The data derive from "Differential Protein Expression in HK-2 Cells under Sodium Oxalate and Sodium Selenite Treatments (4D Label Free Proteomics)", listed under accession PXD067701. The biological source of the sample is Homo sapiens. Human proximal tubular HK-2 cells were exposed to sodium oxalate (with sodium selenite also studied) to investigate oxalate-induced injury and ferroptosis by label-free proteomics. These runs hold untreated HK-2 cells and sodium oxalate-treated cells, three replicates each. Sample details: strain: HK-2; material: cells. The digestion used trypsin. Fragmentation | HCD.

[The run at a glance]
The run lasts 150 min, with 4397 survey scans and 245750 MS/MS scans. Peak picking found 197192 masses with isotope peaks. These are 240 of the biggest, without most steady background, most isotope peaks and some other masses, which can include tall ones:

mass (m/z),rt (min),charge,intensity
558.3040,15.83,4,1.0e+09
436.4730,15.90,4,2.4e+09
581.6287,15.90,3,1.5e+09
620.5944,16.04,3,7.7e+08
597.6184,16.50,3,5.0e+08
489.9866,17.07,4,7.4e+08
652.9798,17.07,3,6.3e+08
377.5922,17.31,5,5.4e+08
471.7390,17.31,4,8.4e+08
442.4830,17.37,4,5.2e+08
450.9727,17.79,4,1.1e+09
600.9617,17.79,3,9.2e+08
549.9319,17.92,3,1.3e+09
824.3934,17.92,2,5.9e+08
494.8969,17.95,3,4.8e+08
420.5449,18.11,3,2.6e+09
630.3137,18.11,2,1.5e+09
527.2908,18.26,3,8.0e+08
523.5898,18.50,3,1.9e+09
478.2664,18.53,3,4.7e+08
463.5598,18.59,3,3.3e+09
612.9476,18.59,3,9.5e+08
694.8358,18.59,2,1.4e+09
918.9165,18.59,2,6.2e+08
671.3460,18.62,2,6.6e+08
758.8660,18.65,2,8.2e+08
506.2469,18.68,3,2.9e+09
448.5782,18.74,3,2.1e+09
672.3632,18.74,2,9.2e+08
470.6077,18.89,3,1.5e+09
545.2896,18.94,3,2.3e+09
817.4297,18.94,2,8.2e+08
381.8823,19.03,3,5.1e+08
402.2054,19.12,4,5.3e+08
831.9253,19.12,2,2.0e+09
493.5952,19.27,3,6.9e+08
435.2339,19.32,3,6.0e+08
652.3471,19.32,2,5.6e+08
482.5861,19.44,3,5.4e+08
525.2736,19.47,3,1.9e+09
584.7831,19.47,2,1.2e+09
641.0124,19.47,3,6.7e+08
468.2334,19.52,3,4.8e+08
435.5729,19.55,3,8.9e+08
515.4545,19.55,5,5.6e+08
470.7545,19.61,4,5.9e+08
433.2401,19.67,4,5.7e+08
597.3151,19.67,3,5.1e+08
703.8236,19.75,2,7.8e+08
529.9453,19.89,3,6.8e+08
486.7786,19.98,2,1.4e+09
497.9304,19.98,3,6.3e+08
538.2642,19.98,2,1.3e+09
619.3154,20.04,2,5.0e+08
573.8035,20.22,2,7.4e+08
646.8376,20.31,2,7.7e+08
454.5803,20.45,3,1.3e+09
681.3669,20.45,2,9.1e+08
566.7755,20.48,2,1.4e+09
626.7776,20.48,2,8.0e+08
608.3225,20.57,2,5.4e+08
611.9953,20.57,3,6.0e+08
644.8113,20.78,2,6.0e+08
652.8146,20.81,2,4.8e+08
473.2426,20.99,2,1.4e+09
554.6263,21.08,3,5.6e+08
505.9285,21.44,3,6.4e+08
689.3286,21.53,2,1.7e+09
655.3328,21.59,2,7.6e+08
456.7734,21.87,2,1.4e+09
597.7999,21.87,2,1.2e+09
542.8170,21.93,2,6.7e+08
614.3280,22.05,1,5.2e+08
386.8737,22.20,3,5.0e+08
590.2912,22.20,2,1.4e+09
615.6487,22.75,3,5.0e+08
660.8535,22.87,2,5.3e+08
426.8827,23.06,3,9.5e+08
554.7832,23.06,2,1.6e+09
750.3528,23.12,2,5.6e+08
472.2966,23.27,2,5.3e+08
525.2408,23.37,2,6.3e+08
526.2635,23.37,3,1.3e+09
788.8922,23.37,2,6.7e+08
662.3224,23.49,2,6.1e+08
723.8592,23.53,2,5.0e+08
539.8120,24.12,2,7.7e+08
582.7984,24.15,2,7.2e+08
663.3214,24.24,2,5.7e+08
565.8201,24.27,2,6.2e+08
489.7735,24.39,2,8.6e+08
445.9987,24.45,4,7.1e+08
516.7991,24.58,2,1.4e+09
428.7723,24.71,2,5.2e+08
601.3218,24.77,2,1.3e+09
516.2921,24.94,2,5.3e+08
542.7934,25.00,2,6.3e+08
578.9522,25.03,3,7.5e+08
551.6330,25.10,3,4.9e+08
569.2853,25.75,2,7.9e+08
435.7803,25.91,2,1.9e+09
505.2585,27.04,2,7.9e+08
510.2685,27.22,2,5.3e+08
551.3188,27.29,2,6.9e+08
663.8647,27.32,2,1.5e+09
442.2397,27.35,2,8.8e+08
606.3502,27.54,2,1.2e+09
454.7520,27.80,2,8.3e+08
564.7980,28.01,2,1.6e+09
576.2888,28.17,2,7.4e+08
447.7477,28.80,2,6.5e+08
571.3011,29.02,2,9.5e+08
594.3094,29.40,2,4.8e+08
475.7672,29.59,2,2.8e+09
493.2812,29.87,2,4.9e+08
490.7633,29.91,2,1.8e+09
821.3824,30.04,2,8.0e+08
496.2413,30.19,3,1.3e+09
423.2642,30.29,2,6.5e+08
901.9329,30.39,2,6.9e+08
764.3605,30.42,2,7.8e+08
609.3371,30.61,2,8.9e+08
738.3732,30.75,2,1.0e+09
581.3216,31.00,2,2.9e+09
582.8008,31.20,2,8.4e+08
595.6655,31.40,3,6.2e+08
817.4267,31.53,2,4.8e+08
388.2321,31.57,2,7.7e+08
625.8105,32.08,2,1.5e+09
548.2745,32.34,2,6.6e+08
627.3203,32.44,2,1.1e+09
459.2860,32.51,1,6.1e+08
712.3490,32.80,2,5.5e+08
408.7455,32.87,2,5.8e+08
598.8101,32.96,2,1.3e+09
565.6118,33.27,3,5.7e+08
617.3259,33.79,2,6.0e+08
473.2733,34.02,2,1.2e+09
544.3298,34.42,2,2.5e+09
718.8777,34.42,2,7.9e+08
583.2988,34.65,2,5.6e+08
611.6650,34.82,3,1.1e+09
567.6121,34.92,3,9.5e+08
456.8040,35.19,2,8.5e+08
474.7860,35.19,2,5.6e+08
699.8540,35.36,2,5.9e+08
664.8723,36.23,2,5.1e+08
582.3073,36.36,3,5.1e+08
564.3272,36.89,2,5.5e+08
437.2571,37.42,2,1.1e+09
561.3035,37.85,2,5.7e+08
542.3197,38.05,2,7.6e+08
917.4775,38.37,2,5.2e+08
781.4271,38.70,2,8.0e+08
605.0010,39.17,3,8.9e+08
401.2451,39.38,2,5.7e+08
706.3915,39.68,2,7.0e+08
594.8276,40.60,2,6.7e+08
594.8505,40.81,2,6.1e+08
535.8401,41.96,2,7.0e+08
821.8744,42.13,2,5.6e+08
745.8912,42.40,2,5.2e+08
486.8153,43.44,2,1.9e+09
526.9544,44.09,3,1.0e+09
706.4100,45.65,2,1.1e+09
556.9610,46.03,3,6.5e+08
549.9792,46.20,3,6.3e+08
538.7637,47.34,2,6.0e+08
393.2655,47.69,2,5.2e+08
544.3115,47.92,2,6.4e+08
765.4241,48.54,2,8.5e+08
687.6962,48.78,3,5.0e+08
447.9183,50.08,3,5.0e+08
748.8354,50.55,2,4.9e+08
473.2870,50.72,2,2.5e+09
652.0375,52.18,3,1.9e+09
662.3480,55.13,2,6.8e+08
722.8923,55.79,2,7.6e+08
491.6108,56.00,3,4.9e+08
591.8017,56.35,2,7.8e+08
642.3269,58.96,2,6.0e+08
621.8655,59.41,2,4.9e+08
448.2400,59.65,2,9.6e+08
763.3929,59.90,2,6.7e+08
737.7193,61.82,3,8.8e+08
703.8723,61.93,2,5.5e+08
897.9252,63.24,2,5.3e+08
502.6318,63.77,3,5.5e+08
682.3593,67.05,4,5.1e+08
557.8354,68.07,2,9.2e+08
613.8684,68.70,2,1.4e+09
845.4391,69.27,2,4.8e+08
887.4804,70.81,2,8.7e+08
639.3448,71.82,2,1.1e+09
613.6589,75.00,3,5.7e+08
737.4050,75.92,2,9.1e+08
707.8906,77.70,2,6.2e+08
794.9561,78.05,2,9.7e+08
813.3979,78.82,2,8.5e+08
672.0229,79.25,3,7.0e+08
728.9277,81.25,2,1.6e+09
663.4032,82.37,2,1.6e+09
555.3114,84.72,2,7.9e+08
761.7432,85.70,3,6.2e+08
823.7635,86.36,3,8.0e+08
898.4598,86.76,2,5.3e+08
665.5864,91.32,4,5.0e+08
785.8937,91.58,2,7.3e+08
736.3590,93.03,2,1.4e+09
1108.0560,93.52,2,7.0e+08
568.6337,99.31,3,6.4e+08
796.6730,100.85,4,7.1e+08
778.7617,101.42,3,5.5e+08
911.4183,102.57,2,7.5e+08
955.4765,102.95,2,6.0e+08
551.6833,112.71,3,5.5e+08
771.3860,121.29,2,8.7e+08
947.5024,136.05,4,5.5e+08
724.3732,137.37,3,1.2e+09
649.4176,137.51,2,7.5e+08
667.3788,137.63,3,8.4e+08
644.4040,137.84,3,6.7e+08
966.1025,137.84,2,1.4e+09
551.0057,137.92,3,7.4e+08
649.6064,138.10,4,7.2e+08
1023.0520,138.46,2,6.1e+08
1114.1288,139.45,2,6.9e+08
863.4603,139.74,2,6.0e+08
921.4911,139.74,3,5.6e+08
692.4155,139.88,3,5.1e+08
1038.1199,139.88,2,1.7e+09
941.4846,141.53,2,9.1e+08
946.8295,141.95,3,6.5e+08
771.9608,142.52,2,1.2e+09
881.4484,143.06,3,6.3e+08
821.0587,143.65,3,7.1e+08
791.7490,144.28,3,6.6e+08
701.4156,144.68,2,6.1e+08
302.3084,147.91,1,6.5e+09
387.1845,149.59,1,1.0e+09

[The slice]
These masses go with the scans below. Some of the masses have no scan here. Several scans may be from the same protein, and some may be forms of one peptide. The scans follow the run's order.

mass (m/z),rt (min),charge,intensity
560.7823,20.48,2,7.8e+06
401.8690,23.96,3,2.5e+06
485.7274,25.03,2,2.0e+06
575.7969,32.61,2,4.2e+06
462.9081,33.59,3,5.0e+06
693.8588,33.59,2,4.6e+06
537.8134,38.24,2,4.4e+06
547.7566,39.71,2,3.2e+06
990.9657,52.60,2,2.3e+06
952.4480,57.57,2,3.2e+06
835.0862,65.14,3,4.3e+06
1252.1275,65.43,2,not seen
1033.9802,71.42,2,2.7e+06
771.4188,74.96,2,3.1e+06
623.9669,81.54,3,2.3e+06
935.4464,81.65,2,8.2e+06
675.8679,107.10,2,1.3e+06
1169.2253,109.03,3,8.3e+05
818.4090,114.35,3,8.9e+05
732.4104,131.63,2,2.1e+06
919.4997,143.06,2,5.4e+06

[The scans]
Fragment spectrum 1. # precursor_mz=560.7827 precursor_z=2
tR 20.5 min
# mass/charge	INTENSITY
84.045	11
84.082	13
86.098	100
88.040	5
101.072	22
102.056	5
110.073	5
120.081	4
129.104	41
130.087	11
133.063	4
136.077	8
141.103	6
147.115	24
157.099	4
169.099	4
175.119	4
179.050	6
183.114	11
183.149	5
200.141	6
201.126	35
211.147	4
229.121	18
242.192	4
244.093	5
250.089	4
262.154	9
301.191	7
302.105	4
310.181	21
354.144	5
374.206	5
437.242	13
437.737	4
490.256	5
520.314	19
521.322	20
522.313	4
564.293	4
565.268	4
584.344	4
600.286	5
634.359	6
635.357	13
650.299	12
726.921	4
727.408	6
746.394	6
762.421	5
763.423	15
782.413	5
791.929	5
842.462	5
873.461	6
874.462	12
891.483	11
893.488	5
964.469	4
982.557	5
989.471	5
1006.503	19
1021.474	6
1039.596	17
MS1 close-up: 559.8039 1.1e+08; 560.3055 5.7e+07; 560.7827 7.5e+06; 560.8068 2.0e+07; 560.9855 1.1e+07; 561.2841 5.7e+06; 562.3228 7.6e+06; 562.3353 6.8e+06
Peak identities:
- y1, 175.119
- y2, 262.154
- y4, 490.256
- y5, 650.299
- y8, 964.469
- y9, 1021.474
- b2, 157.099
- a2, 129.104
- imm L/I, 86.098
- imm D, 88.040
Assignment: VGSNLC(cam)LDSR
Probability: 65%
Other candidates: another sequence or form (prob. 35%)
Protein: Polypeptide N-acetylgalactosaminyltransferase 2 (GALNT2, Q10471), if the peptide is right

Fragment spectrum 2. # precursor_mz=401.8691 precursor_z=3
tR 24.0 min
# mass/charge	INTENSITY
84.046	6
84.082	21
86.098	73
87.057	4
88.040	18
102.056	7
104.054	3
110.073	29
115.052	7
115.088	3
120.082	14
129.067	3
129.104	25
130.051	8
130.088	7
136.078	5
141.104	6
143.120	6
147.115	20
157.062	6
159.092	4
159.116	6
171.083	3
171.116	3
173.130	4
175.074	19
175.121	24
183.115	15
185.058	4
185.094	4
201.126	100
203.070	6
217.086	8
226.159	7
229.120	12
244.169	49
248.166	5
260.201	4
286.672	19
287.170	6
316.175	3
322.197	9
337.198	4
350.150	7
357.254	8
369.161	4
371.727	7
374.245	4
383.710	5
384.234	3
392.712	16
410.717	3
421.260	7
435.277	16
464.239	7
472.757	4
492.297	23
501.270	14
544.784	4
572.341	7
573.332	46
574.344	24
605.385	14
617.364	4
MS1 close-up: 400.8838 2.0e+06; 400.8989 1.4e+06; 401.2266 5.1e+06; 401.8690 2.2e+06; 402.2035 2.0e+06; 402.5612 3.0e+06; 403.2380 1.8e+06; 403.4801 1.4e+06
Peak identities:
- y1, 175.121
- y3, 421.260
- y4, 492.297
- y5, 605.385
- y6(2+), 371.727
- y8(2+), 472.757
- y9(2+), 501.270
- y10(2+), 544.784
- b2, 203.070
- y8-NH3(2+), 464.239
- b2-H2O, 185.058
- a1, 88.040
- a2, 175.074
- imm L/I, 86.098
- imm H, 110.073
- imm F, 120.082
Assignment: DSGSDHLAFVR
Probability: 99%
Protein: ATP-dependent RNA helicase DHX30 (DHX30, Q7L2E3)

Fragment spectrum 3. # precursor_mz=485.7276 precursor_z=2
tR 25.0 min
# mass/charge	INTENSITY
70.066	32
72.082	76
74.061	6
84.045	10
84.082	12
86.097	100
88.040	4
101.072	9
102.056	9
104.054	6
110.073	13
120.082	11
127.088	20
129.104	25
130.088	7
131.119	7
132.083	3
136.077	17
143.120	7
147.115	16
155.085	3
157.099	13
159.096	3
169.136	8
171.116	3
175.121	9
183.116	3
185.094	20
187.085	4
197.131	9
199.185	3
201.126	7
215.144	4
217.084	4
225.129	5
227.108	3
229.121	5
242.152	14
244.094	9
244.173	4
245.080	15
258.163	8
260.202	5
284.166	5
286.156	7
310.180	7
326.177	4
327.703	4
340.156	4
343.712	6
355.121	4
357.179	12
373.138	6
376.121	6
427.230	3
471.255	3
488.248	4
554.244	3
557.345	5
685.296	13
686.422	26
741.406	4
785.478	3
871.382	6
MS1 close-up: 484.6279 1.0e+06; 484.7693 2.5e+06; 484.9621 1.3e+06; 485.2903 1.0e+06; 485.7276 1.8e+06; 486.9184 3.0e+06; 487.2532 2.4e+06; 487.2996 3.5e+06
Peak identities:
- y1, 147.115
- y2, 310.180
- y4, 554.244
- y5, 685.296
- y6, 871.382
- b2, 286.156
- y1-H2O, 129.104
- y1-NH3, 130.088
- a2, 258.163
- int(MDE), 376.121
- imm V, 72.082
- imm E-H2O, 84.045
- imm K-NH3, 84.082
- imm D, 88.040
- imm E, 102.056
- imm M, 104.054
- imm Y, 136.077
- imm W, 159.096
Assignment: VWMDEYK
Probability: 75%
Other candidates: another sequence or form (prob. 25%)
Protein: Polypeptide N-acetylgalactosaminyltransferase 2 (GALNT2, Q10471) (or a close relative), if the peptide is right

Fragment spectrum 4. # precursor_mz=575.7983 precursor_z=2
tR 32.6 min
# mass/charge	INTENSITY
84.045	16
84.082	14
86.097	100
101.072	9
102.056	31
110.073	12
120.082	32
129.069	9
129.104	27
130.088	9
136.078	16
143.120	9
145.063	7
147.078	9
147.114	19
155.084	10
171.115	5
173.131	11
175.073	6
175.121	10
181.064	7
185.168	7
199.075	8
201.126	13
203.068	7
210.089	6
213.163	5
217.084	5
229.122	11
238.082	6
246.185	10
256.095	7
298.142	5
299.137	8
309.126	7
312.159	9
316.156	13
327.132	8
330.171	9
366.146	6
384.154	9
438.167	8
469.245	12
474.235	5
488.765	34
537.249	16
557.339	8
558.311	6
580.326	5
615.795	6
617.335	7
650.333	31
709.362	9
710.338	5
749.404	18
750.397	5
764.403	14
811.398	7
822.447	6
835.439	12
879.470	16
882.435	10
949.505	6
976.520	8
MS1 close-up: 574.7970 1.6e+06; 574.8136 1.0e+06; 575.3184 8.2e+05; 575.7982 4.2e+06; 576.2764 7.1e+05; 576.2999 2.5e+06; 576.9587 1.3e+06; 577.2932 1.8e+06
Peak identities:
- y1, 147.114
- y6, 617.335
- y7, 764.403
- y8, 835.439
- b2, 203.068
- b3, 316.156
- y1-H2O, 129.104
- y1-NH3, 130.088
- y2-NH3, 201.126
- b3-H2O, 298.142
- a2, 175.073
- imm K-NH3, 84.082
- imm L/I, 86.097
- imm F, 120.082
Assignment: SDLAFNGDLAK
Probability: 99%
Protein: 182 kDa tankyrase-1-binding protein (TNKS1BP1, Q9C0C2)

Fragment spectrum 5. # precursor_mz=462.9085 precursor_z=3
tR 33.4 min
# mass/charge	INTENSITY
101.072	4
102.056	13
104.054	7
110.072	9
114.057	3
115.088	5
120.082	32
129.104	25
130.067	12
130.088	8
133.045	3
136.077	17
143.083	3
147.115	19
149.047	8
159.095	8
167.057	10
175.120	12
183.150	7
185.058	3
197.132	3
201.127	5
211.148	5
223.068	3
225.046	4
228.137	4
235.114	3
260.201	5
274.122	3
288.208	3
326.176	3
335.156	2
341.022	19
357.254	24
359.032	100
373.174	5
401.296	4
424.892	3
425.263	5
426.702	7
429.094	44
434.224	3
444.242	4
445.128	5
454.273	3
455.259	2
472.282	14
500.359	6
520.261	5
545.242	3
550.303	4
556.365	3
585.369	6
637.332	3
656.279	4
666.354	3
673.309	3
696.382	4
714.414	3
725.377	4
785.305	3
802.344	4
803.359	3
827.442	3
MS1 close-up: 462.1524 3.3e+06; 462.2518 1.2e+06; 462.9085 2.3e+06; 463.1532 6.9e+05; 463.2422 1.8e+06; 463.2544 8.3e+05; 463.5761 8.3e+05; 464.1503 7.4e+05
Peak identities:
- y1, 147.115
- y2, 260.201
- y3, 357.254
- y4, 472.282
- y5, 585.369
- y6, 714.414
- b3, 373.174
- b5, 673.309
- b6, 802.344
- y1-H2O, 129.104
- y1-NH3, 130.088
- y4-H2O, 454.273
- y4-NH3, 455.259
- b5-NH3, 656.279
- imm E, 102.056
- imm W, 159.095
Assignment: KEDWNEIDPIK
Probability: 99%
Protein: Polypeptide N-acetylgalactosaminyltransferase 2 (GALNT2, Q10471)

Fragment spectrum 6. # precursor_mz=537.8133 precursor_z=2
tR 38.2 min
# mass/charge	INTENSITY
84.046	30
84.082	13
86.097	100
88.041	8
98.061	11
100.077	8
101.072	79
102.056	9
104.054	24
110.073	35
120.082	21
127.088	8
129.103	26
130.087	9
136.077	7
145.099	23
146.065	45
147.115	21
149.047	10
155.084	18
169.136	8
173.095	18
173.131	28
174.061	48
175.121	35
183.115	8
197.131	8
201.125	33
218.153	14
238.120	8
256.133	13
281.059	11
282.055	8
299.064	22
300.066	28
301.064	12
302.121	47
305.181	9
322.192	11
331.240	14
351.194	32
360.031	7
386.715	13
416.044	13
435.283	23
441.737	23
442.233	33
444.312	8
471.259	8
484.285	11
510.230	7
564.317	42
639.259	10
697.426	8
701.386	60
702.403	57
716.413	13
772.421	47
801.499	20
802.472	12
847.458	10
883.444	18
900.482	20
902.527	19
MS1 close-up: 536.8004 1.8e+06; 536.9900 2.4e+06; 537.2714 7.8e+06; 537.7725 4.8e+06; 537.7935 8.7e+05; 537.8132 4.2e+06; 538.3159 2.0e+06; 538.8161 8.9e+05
Peak identities:
- y1, 147.115
- y2, 218.153
- y3, 331.240
- y6, 702.403
- y8, 902.527
- b2, 173.095
- y1-H2O, 129.103
- y1-NH3, 130.087
- y2-NH3, 201.125
- b2-H2O, 155.084
- b3-H2O, 256.133
- a2, 145.099
- imm E-H2O, 84.046
- imm K-NH3, 84.082
- imm L/I, 86.097
- imm E, 102.056
Assignment: ATTVEEILAK
Probability: 99%
Protein: 182 kDa tankyrase-1-binding protein (TNKS1BP1, Q9C0C2)

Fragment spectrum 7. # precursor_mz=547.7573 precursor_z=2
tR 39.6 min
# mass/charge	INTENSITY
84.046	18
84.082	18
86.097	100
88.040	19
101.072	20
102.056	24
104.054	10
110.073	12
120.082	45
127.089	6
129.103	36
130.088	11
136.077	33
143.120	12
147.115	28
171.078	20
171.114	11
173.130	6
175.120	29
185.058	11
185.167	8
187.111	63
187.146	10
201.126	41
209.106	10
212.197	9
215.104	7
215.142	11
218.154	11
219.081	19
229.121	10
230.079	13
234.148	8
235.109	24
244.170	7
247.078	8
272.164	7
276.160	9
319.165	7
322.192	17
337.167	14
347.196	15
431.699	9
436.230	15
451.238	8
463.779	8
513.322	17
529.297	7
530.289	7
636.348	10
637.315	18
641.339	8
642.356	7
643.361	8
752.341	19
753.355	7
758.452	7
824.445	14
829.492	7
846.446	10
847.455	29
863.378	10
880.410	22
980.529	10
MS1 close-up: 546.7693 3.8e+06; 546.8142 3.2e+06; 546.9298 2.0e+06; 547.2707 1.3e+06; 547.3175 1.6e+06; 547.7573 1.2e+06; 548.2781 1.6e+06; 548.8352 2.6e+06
Peak identities:
- y1, 175.120
- y2, 322.192
- y3, 451.238
- y4, 637.315
- y4(2+), 319.165
- y5, 752.341
- y6, 880.410
- b2, 215.104
- y6-NH3, 863.378
- y6-H2O(2+), 431.699
- a1, 88.040
- a2, 187.111
- imm E-H2O, 84.046
- imm Q, 101.072
- imm E, 102.056
- imm F, 120.082
Assignment: DVQDWEFR
Probability: 99%
Protein: 182 kDa tankyrase-1-binding protein (TNKS1BP1, Q9C0C2)

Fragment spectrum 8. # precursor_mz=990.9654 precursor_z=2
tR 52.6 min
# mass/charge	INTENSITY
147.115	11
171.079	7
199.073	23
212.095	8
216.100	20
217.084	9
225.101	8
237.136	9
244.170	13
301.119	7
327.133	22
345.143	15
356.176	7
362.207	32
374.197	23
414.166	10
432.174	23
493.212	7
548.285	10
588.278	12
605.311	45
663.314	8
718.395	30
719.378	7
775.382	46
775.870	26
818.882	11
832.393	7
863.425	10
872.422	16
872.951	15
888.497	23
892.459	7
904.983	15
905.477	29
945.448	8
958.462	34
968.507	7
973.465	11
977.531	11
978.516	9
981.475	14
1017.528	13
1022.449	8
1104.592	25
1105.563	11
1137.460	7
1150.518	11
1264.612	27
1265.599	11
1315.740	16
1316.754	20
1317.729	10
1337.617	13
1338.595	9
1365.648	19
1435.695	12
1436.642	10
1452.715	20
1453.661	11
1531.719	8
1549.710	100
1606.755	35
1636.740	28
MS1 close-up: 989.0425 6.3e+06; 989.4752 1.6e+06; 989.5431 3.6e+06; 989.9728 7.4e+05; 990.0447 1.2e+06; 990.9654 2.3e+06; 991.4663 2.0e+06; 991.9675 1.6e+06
Peak identities:
- y1, 147.115
- y3, 362.207
- y4, 548.285
- y5, 605.311
- y6, 718.395
- y8, 888.497
- y9, 1017.528
- y10, 1104.592
- y11, 1264.612
- y12, 1365.648
- y13, 1452.715
- y14, 1549.710
- y14(2+), 775.382
- y15, 1636.740
- y15(2+), 818.882
- b2, 217.084
- b3, 345.143
- b4, 432.174
- y5-NH3, 588.278
- y14-H2O, 1531.719
- b2-H2O, 199.073
- b3-H2O, 327.133
- b4-H2O, 414.166
- int(QS), 216.100
Assignment: DTQSPSTC(cam)SEGLLGWSQK
Probability: 99%
Protein: 182 kDa tankyrase-1-binding protein (TNKS1BP1, Q9C0C2)

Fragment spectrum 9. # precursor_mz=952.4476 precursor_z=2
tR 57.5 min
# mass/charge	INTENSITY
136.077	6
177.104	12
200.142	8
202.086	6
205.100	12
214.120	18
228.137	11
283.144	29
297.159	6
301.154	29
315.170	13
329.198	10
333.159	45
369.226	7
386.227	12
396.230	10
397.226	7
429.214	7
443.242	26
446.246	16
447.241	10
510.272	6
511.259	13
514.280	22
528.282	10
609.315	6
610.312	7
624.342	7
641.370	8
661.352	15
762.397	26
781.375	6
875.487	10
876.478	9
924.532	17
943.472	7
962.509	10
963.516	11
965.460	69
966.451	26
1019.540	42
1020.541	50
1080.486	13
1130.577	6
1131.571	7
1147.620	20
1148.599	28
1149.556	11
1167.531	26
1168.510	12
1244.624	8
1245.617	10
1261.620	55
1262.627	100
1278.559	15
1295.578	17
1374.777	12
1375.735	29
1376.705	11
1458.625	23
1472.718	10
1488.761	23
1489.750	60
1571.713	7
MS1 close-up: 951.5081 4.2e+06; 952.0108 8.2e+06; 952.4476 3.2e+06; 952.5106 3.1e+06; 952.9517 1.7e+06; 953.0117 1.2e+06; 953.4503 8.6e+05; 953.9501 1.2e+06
Peak identities:
- y4, 447.241
- y5, 610.312
- y7, 781.375
- y9, 965.460
- y10, 1080.486
- y11, 1167.531
- y12, 1295.578
- y13, 1458.625
- y14, 1571.713
- b2, 205.100
- b3, 333.159
- b4, 446.246
- b5, 609.315
- y12-NH3, 1278.559
- b4-NH3, 429.214
- a2, 177.104
- imm Y, 136.077
Assignment: GFQLYQSDPSGNYGGWK
Probability: 99%
Protein: Proteasome subunit alpha type-4 (PSMA4, P25789)

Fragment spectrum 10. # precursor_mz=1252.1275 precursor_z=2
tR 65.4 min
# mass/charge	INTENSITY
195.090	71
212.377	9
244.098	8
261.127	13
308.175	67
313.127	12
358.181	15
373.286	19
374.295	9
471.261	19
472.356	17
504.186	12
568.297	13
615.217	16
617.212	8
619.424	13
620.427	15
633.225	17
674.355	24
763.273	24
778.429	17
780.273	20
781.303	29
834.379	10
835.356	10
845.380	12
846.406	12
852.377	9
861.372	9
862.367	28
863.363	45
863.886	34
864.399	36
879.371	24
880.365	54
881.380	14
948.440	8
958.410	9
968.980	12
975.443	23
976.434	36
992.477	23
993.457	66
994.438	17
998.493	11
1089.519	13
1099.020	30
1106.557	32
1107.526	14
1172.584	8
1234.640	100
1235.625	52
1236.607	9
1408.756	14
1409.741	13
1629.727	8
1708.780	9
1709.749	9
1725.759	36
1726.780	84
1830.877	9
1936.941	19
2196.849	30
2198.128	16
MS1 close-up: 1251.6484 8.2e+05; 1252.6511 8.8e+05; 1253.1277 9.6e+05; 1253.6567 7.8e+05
Peak identities:
- y7, 674.355
- y8, 834.379
- y16, 1725.759
- b2, 195.090
- b3, 308.175
- b5, 568.297
- b7, 778.429
- b18(2+), 992.477
- y16-NH3, 1708.780
- y20-H2O(2+), 1089.519
Assignment: GHIPYPLPPNYSYGLC(cam)PGNGTTK
Probability: 90%
Protein: Equilibrative nucleobase transporter 1 (SLC43A3, Q8NBI5)

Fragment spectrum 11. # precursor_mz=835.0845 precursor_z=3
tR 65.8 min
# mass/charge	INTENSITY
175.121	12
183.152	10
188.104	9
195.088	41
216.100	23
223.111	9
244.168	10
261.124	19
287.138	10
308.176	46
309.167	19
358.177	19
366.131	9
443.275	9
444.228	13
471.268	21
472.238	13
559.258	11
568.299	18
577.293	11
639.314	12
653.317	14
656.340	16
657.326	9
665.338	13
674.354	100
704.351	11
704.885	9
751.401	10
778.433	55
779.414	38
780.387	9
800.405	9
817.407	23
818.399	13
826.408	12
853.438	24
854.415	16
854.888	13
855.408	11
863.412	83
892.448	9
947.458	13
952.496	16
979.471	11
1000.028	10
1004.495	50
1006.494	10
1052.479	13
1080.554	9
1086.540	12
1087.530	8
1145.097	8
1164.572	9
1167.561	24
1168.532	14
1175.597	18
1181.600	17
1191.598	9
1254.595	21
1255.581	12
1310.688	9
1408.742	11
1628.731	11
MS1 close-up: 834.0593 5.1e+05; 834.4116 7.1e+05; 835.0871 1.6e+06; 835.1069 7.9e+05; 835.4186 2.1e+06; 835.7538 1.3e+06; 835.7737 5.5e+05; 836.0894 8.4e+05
Same neutral mass as scan 10, at another charge and at about the same time. Recurring here: scan 10's b2, b3, b5, b7 and y7.
Peak identities:
- y6, 577.293
- y7, 674.354
- y9, 947.458
- y10, 1004.495
- y11, 1167.561
- y12, 1254.595
- y15, 1628.731
- y16(2+), 863.412
- b2, 195.088
- b3, 308.176
- b5, 568.299
- b6, 665.338
- b7, 778.433
- y7-H2O, 656.340
- y7-NH3, 657.326
- y16-H2O(2+), 854.415
- y16-NH3(2+), 854.888
- b15-H2O(2+), 826.408
- int(PY), 261.124
- int(PYP), 358.177
- int(IPYP), 471.268
- int(PPNYS), 559.258
Assignment: GHIPYPLPPNYSYGLC(cam)PGNGTTK
Probability: 99%
Protein: Equilibrative nucleobase transporter 1 (SLC43A3, Q8NBI5)

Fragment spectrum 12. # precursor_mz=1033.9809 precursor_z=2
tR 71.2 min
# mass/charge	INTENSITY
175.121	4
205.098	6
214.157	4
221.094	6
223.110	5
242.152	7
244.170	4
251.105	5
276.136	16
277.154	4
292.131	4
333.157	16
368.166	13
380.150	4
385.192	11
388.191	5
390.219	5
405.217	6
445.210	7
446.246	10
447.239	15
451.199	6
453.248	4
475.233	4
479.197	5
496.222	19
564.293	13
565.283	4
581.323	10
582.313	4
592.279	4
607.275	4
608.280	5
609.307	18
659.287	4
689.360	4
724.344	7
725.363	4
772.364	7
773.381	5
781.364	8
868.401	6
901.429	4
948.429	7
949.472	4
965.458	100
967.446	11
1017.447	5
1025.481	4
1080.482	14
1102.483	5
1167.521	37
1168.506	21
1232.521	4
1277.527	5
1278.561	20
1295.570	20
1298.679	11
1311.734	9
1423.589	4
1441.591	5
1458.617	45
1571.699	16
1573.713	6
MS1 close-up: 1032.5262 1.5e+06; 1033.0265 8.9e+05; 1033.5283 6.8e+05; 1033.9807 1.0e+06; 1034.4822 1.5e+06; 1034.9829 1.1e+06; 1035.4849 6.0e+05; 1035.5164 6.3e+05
Against scan 9, the neutral mass is about 163.07 Da heavier. Recurring here: scan 9's y4, y7, y9, y10, y11, y12, y13 and y14. Moved by the same mass: scan 9's b2 to 368.166 (b3 here), b3 to 496.222 (b4 here), b4 to 609.307 (b5 here), b5 to 772.364 (b6 here).
Peak identities:
- y3, 390.219
- y4, 447.239
- y6, 724.344
- y7, 781.364
- y8, 868.401
- y9, 965.458
- y10, 1080.482
- y11, 1167.521
- y12, 1295.570
- y13, 1458.617
- y14, 1571.699
- b2, 221.094
- b3, 368.166
- b4, 496.222
- b5, 609.307
- b6, 772.364
- b9, 1102.483
- y9-NH3, 948.429
- y12-NH3, 1278.561
- y13-NH3, 1441.591
- b4-NH3, 479.197
- b5-NH3, 592.279
- int(GF), 205.098
- int(QL-CO), 214.157
- int(QL), 242.152
- int(FQ), 276.136
- int(LY), 277.154
- int(YQ), 292.131
- int(GFQ), 333.157
- int(QLY), 405.217
- int(GFQL), 446.246
Assignment: YGFQLYQSDPSGNYGGWK
Probability: 99%
Protein: Proteasome subunit alpha type-4 (PSMA4, P25789)

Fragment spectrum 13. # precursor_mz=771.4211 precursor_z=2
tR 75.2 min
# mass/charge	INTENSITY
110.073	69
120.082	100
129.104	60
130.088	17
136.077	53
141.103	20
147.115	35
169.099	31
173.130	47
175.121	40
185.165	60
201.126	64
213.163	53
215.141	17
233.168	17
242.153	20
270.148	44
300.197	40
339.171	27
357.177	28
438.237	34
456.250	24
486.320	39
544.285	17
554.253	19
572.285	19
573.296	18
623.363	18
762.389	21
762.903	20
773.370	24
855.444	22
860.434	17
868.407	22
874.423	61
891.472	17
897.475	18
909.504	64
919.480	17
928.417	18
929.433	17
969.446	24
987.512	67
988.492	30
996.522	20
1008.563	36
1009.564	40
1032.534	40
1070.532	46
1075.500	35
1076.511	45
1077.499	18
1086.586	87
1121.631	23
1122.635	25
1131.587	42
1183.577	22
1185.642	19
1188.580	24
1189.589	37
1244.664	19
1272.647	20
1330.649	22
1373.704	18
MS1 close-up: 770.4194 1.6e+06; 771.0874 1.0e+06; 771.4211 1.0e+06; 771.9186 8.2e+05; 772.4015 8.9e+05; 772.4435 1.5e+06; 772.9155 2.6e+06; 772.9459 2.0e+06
Peak identities:
- y1, 175.121
- y6, 773.370
- y7, 874.423
- y8, 987.512
- y9, 1086.586
- y10, 1185.642
- y11, 1272.647
- y12, 1373.704
- b2, 169.099
- b3, 270.148
- b4, 357.177
- b5, 456.250
- b4-H2O, 339.171
- b5-H2O, 438.237
- a2, 141.103
- a3, 242.153
- prec-H2O(2+), 762.389
- prec-NH3(2+), 762.903
- imm H, 110.073
- imm F, 120.082
Assignment: PATSVVITFHNEAR
Probability: 99%
Protein: Polypeptide N-acetylgalactosaminyltransferase 2 (GALNT2, Q10471)

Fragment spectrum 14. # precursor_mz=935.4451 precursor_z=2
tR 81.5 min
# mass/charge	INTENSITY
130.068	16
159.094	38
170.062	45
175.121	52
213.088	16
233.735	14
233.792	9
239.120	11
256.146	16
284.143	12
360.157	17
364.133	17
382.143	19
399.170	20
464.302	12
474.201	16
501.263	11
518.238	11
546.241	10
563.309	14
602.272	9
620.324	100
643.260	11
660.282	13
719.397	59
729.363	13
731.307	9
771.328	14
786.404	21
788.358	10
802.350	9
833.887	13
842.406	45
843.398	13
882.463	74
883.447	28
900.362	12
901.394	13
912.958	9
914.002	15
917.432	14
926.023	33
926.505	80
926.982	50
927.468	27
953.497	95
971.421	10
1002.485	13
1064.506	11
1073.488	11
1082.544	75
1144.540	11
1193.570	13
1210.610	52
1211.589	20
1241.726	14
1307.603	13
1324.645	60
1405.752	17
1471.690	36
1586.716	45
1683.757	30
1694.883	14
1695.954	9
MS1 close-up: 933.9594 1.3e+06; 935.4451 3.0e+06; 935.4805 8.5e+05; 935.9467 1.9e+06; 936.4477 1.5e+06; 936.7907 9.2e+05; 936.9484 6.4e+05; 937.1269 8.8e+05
Peak identities:
- y1, 175.121
- y5, 563.309
- y6, 620.324
- y7, 719.397
- y8, 882.463
- y9, 953.497
- y10, 1082.544
- y11, 1210.610
- y12, 1324.645
- y13, 1471.690
- y14, 1586.716
- y15(2+), 842.406
- b2, 284.143
- b3, 399.170
- b4, 546.241
- b5, 660.282
- b6, 788.358
- y11-NH3, 1193.570
- y12-NH3, 1307.603
- y15-NH3(2+), 833.887
- b5-NH3, 643.260
- b6-NH3, 771.328
- b7-NH3, 900.362
- a2, 256.146
- int(PD), 213.088
- int(PDF), 360.157
- int(PDFN), 474.201
- int(PDFNQE), 731.307
- imm W, 159.094
Assignment: WPDFNQEAYVGGTMVR
Probability: 99%
Protein: Polypeptide N-acetylgalactosaminyltransferase 2 (GALNT2, Q10471)

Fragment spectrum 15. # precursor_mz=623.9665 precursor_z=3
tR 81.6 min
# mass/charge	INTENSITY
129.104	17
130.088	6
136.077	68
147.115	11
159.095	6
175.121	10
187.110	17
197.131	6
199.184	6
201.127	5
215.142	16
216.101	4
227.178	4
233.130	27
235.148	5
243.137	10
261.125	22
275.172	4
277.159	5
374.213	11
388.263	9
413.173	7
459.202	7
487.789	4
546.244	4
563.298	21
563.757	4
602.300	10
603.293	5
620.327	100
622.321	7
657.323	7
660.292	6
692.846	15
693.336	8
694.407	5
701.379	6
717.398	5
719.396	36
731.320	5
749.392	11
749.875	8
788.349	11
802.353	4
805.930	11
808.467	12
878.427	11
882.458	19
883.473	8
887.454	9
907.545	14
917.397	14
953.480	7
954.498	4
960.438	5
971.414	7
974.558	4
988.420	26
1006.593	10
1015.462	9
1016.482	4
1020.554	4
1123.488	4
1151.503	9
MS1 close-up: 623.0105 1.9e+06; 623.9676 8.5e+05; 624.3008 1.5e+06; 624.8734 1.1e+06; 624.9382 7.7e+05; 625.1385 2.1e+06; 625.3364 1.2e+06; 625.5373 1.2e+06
Same neutral mass as scan 14, in a different charge state and at about the same time. Recurring here: that scan's b5, b6, y1, y5, y6, y7, y8 and y9.
Peak identities:
- y1, 175.121
- y5, 563.298
- y6, 620.327
- y7, 719.396
- y8, 882.458
- y9, 953.480
- b4, 546.244
- b5, 660.292
- b6, 788.349
- b7, 917.397
- b8, 988.420
- b9, 1151.503
- y6-H2O, 602.300
- y6-NH3, 603.293
- y7-H2O, 701.379
- b8-NH3, 971.414
- a9, 1123.488
- int(GGT), 216.101
- imm Y, 136.077
- imm W, 159.095
Assignment: WPDFNQEAYVGGTMVR
Probability: 99%
Protein: Polypeptide N-acetylgalactosaminyltransferase 2 (GALNT2, Q10471)

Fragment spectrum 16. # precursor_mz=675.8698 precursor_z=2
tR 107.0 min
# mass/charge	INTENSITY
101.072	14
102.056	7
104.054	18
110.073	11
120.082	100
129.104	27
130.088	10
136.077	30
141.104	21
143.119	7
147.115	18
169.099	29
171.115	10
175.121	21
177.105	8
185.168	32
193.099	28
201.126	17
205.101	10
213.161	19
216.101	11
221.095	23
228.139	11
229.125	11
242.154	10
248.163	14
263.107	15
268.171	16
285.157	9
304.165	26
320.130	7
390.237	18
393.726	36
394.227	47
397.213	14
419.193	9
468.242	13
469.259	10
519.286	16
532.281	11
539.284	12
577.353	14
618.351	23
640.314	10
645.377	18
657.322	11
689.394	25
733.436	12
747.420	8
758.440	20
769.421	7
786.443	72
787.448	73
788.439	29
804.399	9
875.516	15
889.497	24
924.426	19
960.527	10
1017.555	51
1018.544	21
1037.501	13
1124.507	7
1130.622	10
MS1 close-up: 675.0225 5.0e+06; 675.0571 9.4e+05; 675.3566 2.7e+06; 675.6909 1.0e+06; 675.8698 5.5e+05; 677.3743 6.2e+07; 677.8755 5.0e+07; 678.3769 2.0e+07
Peak identities:
- y1, 175.121
- y2, 304.165
- y3, 419.193
- y4, 532.281
- y5, 645.377
- y6, 758.440
- y7, 889.497
- y8, 960.527
- y9, 1017.555
- y10, 1130.622
- b2, 221.095
- a2, 193.099
- int(LGA), 242.154
- imm E, 102.056
- imm M, 104.054
- imm Y, 136.077
Assignment: GYLGAMLLLDER
Probability: 99%
Protein: AP-1 complex subunit gamma-1 (AP1G1, O43747) (or a close relative)

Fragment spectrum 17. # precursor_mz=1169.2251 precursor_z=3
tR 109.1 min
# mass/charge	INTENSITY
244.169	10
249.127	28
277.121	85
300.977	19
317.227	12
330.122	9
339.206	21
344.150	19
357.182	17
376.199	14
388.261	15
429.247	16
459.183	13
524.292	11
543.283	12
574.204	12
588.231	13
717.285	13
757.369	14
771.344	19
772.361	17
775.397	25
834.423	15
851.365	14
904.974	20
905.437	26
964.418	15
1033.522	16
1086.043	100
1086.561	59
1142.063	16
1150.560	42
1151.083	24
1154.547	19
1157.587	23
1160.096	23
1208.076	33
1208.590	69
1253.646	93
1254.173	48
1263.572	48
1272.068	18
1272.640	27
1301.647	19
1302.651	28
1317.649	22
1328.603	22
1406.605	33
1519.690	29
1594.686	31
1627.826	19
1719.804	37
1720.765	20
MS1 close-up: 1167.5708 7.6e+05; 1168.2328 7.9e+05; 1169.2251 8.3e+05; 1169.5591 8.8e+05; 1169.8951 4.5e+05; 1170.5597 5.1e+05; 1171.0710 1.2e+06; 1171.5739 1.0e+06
Peak identities:
- y8, 775.397
- y13, 1406.605
- y14, 1519.690
- y16, 1719.804
- y20(2+), 1086.043
- y21(2+), 1150.560
- y22(2+), 1208.076
- b2, 277.121
- y8-H2O, 757.369
- y21-NH3(2+), 1142.063
- y23-NH3(2+), 1263.572
- b5-H2O, 588.231
Assignment: FEVDDEDLQDEPLQITVLDHDTYSANDAIGK
Probability: 90%
Protein: C2 domain-containing protein 5 (C2CD5, Q86YS7)

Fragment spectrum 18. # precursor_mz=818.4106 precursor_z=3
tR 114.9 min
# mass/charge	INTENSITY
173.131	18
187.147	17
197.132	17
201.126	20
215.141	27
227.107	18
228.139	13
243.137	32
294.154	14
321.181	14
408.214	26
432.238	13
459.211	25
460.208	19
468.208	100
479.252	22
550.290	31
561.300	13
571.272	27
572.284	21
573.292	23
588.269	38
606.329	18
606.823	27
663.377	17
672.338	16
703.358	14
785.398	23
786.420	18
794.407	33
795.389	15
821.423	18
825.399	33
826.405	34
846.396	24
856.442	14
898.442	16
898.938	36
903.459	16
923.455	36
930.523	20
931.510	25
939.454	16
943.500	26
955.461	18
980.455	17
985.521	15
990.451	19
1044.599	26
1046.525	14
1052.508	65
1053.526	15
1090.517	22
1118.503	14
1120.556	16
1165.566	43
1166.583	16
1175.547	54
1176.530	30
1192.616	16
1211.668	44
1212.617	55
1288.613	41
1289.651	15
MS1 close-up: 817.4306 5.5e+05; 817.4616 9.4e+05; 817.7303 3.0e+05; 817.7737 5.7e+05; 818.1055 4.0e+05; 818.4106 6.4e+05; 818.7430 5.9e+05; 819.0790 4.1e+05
Peak identities:
- y3, 321.181
- y4, 408.214
- y5, 479.252
- y6, 550.290
- y7, 663.377
- y8, 794.407
- y9, 923.455
- y10, 1052.508
- y11, 1165.566
- b4, 468.208
- b8, 846.396
- b10, 990.451
- b11, 1118.503
- b12, 1175.547
- b12(2+), 588.269
- b13, 1288.613
- y16-H2O(2+), 795.389
- a11, 1090.517
Assignment: C(pyrocam)PARPPPSGSQGLLEEMLAASSSK
Probability: 70%
Other candidates: another sequence or form (prob. 30%)
Protein: 182 kDa tankyrase-1-binding protein (TNKS1BP1, Q9C0C2), if the peptide is right

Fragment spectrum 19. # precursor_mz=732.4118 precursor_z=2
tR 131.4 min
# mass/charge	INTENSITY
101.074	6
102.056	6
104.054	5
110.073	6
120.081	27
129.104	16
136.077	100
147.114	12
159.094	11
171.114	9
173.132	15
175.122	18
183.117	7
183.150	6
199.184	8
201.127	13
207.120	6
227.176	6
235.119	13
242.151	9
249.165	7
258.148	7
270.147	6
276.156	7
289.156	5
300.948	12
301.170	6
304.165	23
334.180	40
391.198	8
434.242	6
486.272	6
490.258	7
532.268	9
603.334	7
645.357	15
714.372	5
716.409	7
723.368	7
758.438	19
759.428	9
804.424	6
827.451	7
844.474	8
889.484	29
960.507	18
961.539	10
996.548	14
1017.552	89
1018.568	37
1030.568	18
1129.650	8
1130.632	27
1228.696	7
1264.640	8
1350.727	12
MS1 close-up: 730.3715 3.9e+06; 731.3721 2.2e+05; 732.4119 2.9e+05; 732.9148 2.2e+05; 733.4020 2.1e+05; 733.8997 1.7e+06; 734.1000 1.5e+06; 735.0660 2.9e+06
Against scan 16, this peptide measures about 113.08 Da heavier. The peaks in common include that scan's y1, y2, y4, y6, y7, y8, y9 and y10. Shifted by that mass: that scan's b2 to 334.180 (b3 here).
Peak identities:
- y1, 175.122
- y2, 304.165
- y4, 532.268
- y5, 645.357
- y6, 758.438
- y7, 889.484
- y8, 960.507
- y9, 1017.552
- y10, 1130.632
- y12, 1350.727
- b2, 171.114
- b3, 334.180
- b5-H2O, 486.272
- int(LL-CO), 199.184
- int(LL), 227.176
- int(LGA), 242.151
- int(GYLG), 391.198
- imm E, 102.056
- imm M, 104.054
- imm Y, 136.077
Assignment: IGYLGAMLLLDER
Probability: 99%
Protein: AP-1 complex subunit gamma-1 (AP1G1, O43747)

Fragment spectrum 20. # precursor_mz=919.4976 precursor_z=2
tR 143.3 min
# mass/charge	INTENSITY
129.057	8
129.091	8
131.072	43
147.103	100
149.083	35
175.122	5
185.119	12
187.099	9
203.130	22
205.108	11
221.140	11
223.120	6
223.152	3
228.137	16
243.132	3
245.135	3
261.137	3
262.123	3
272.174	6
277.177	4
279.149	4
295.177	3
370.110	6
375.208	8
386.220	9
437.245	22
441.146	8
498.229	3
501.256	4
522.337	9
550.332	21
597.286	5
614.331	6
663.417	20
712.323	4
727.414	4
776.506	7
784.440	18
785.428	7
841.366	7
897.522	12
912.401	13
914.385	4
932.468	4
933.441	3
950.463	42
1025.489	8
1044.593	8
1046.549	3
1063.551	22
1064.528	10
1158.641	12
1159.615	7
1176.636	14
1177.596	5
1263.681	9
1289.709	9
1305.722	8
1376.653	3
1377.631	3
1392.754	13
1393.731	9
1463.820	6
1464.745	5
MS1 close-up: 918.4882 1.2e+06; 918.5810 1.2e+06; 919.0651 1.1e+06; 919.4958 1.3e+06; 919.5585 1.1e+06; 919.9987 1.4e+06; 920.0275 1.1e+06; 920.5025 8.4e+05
Peak identities:
- y1, 175.122
- y2, 272.174
- y3, 386.220
- y5, 614.331
- y6, 727.414
- y7, 784.440
- y8, 897.522
- y9, 1044.593
- y10, 1158.641
- y11, 1305.722
- y12, 1392.754
- b2, 228.137
- b3, 375.208
Assignment: INFASFNFLGLLDNPR
Probability: 99%
Protein: Serine palmitoyltransferase 1 (SPTLC1, O15269)

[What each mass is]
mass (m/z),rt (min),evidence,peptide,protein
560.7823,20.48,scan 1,VGSNLC(cam)LDSR (uncertain),"GALNT2, if the peptide is right"
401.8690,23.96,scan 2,DSGSDHLAFVR,DHX30
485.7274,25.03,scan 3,VWMDEYK (uncertain),"GALNT2 (or a close relative), if the peptide is right"
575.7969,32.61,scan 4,SDLAFNGDLAK,TNKS1BP1
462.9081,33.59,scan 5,KEDWNEIDPIK,GALNT2
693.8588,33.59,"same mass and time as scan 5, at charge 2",KEDWNEIDPIK,GALNT2
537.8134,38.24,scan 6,ATTVEEILAK,TNKS1BP1
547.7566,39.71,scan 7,DVQDWEFR,TNKS1BP1
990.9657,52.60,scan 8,DTQSPSTC(cam)SEGLLGWSQK,TNKS1BP1
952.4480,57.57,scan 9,GFQLYQSDPSGNYGGWK,PSMA4
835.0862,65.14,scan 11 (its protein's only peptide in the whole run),GHIPYPLPPNYSYGLC(cam)PGNGTTK,SLC43A3 (rests on one peptide)
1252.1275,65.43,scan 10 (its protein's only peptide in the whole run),GHIPYPLPPNYSYGLC(cam)PGNGTTK,SLC43A3 (rests on one peptide)
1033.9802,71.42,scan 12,YGFQLYQSDPSGNYGGWK,PSMA4
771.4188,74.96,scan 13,PATSVVITFHNEAR,GALNT2
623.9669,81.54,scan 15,WPDFNQEAYVGGTMVR,GALNT2
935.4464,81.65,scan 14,WPDFNQEAYVGGTMVR,GALNT2
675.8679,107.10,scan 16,GYLGAMLLLDER,AP1G1 (or a close relative)
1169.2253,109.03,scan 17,FEVDDEDLQDEPLQITVLDHDTYSANDAIGK,C2CD5
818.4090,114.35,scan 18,C(pyrocam)PARPPPSGSQGLLEEMLAASSSK (uncertain),"TNKS1BP1, if the peptide is right"
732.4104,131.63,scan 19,IGYLGAMLLLDER,AP1G1
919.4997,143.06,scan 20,INFASFNFLGLLDNPR,SPTLC1

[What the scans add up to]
- Scans 4, 6, 7 and 8: 4 peptides of 182 kDa tankyrase-1-binding protein (TNKS1BP1, Q9C0C2). These scans cover residues 158-167, 247-257, 709-726 and 840-847 of its 1729 residues. Scan 18 may belong here too.
- Scans 5, 13, 14 and 15: 3 peptides of Polypeptide N-acetylgalactosaminyltransferase 2 (GALNT2, Q10471). These scans cover residues 42-52, 78-93 and 136-149 of its 571 residues. Scans 1 and 3 may belong here too.
- Scans 9 and 12: 2 peptides of Proteasome subunit alpha type-4 (PSMA4, P25789). These scans cover residues 143-160 of its 261 residues.
- Scans 16 and 19: 2 peptides of AP-1 complex subunit gamma-1 (AP1G1, O43747). These scans cover residues 84-96 of its 822 residues. 1 of the peptides could also come from a close relative.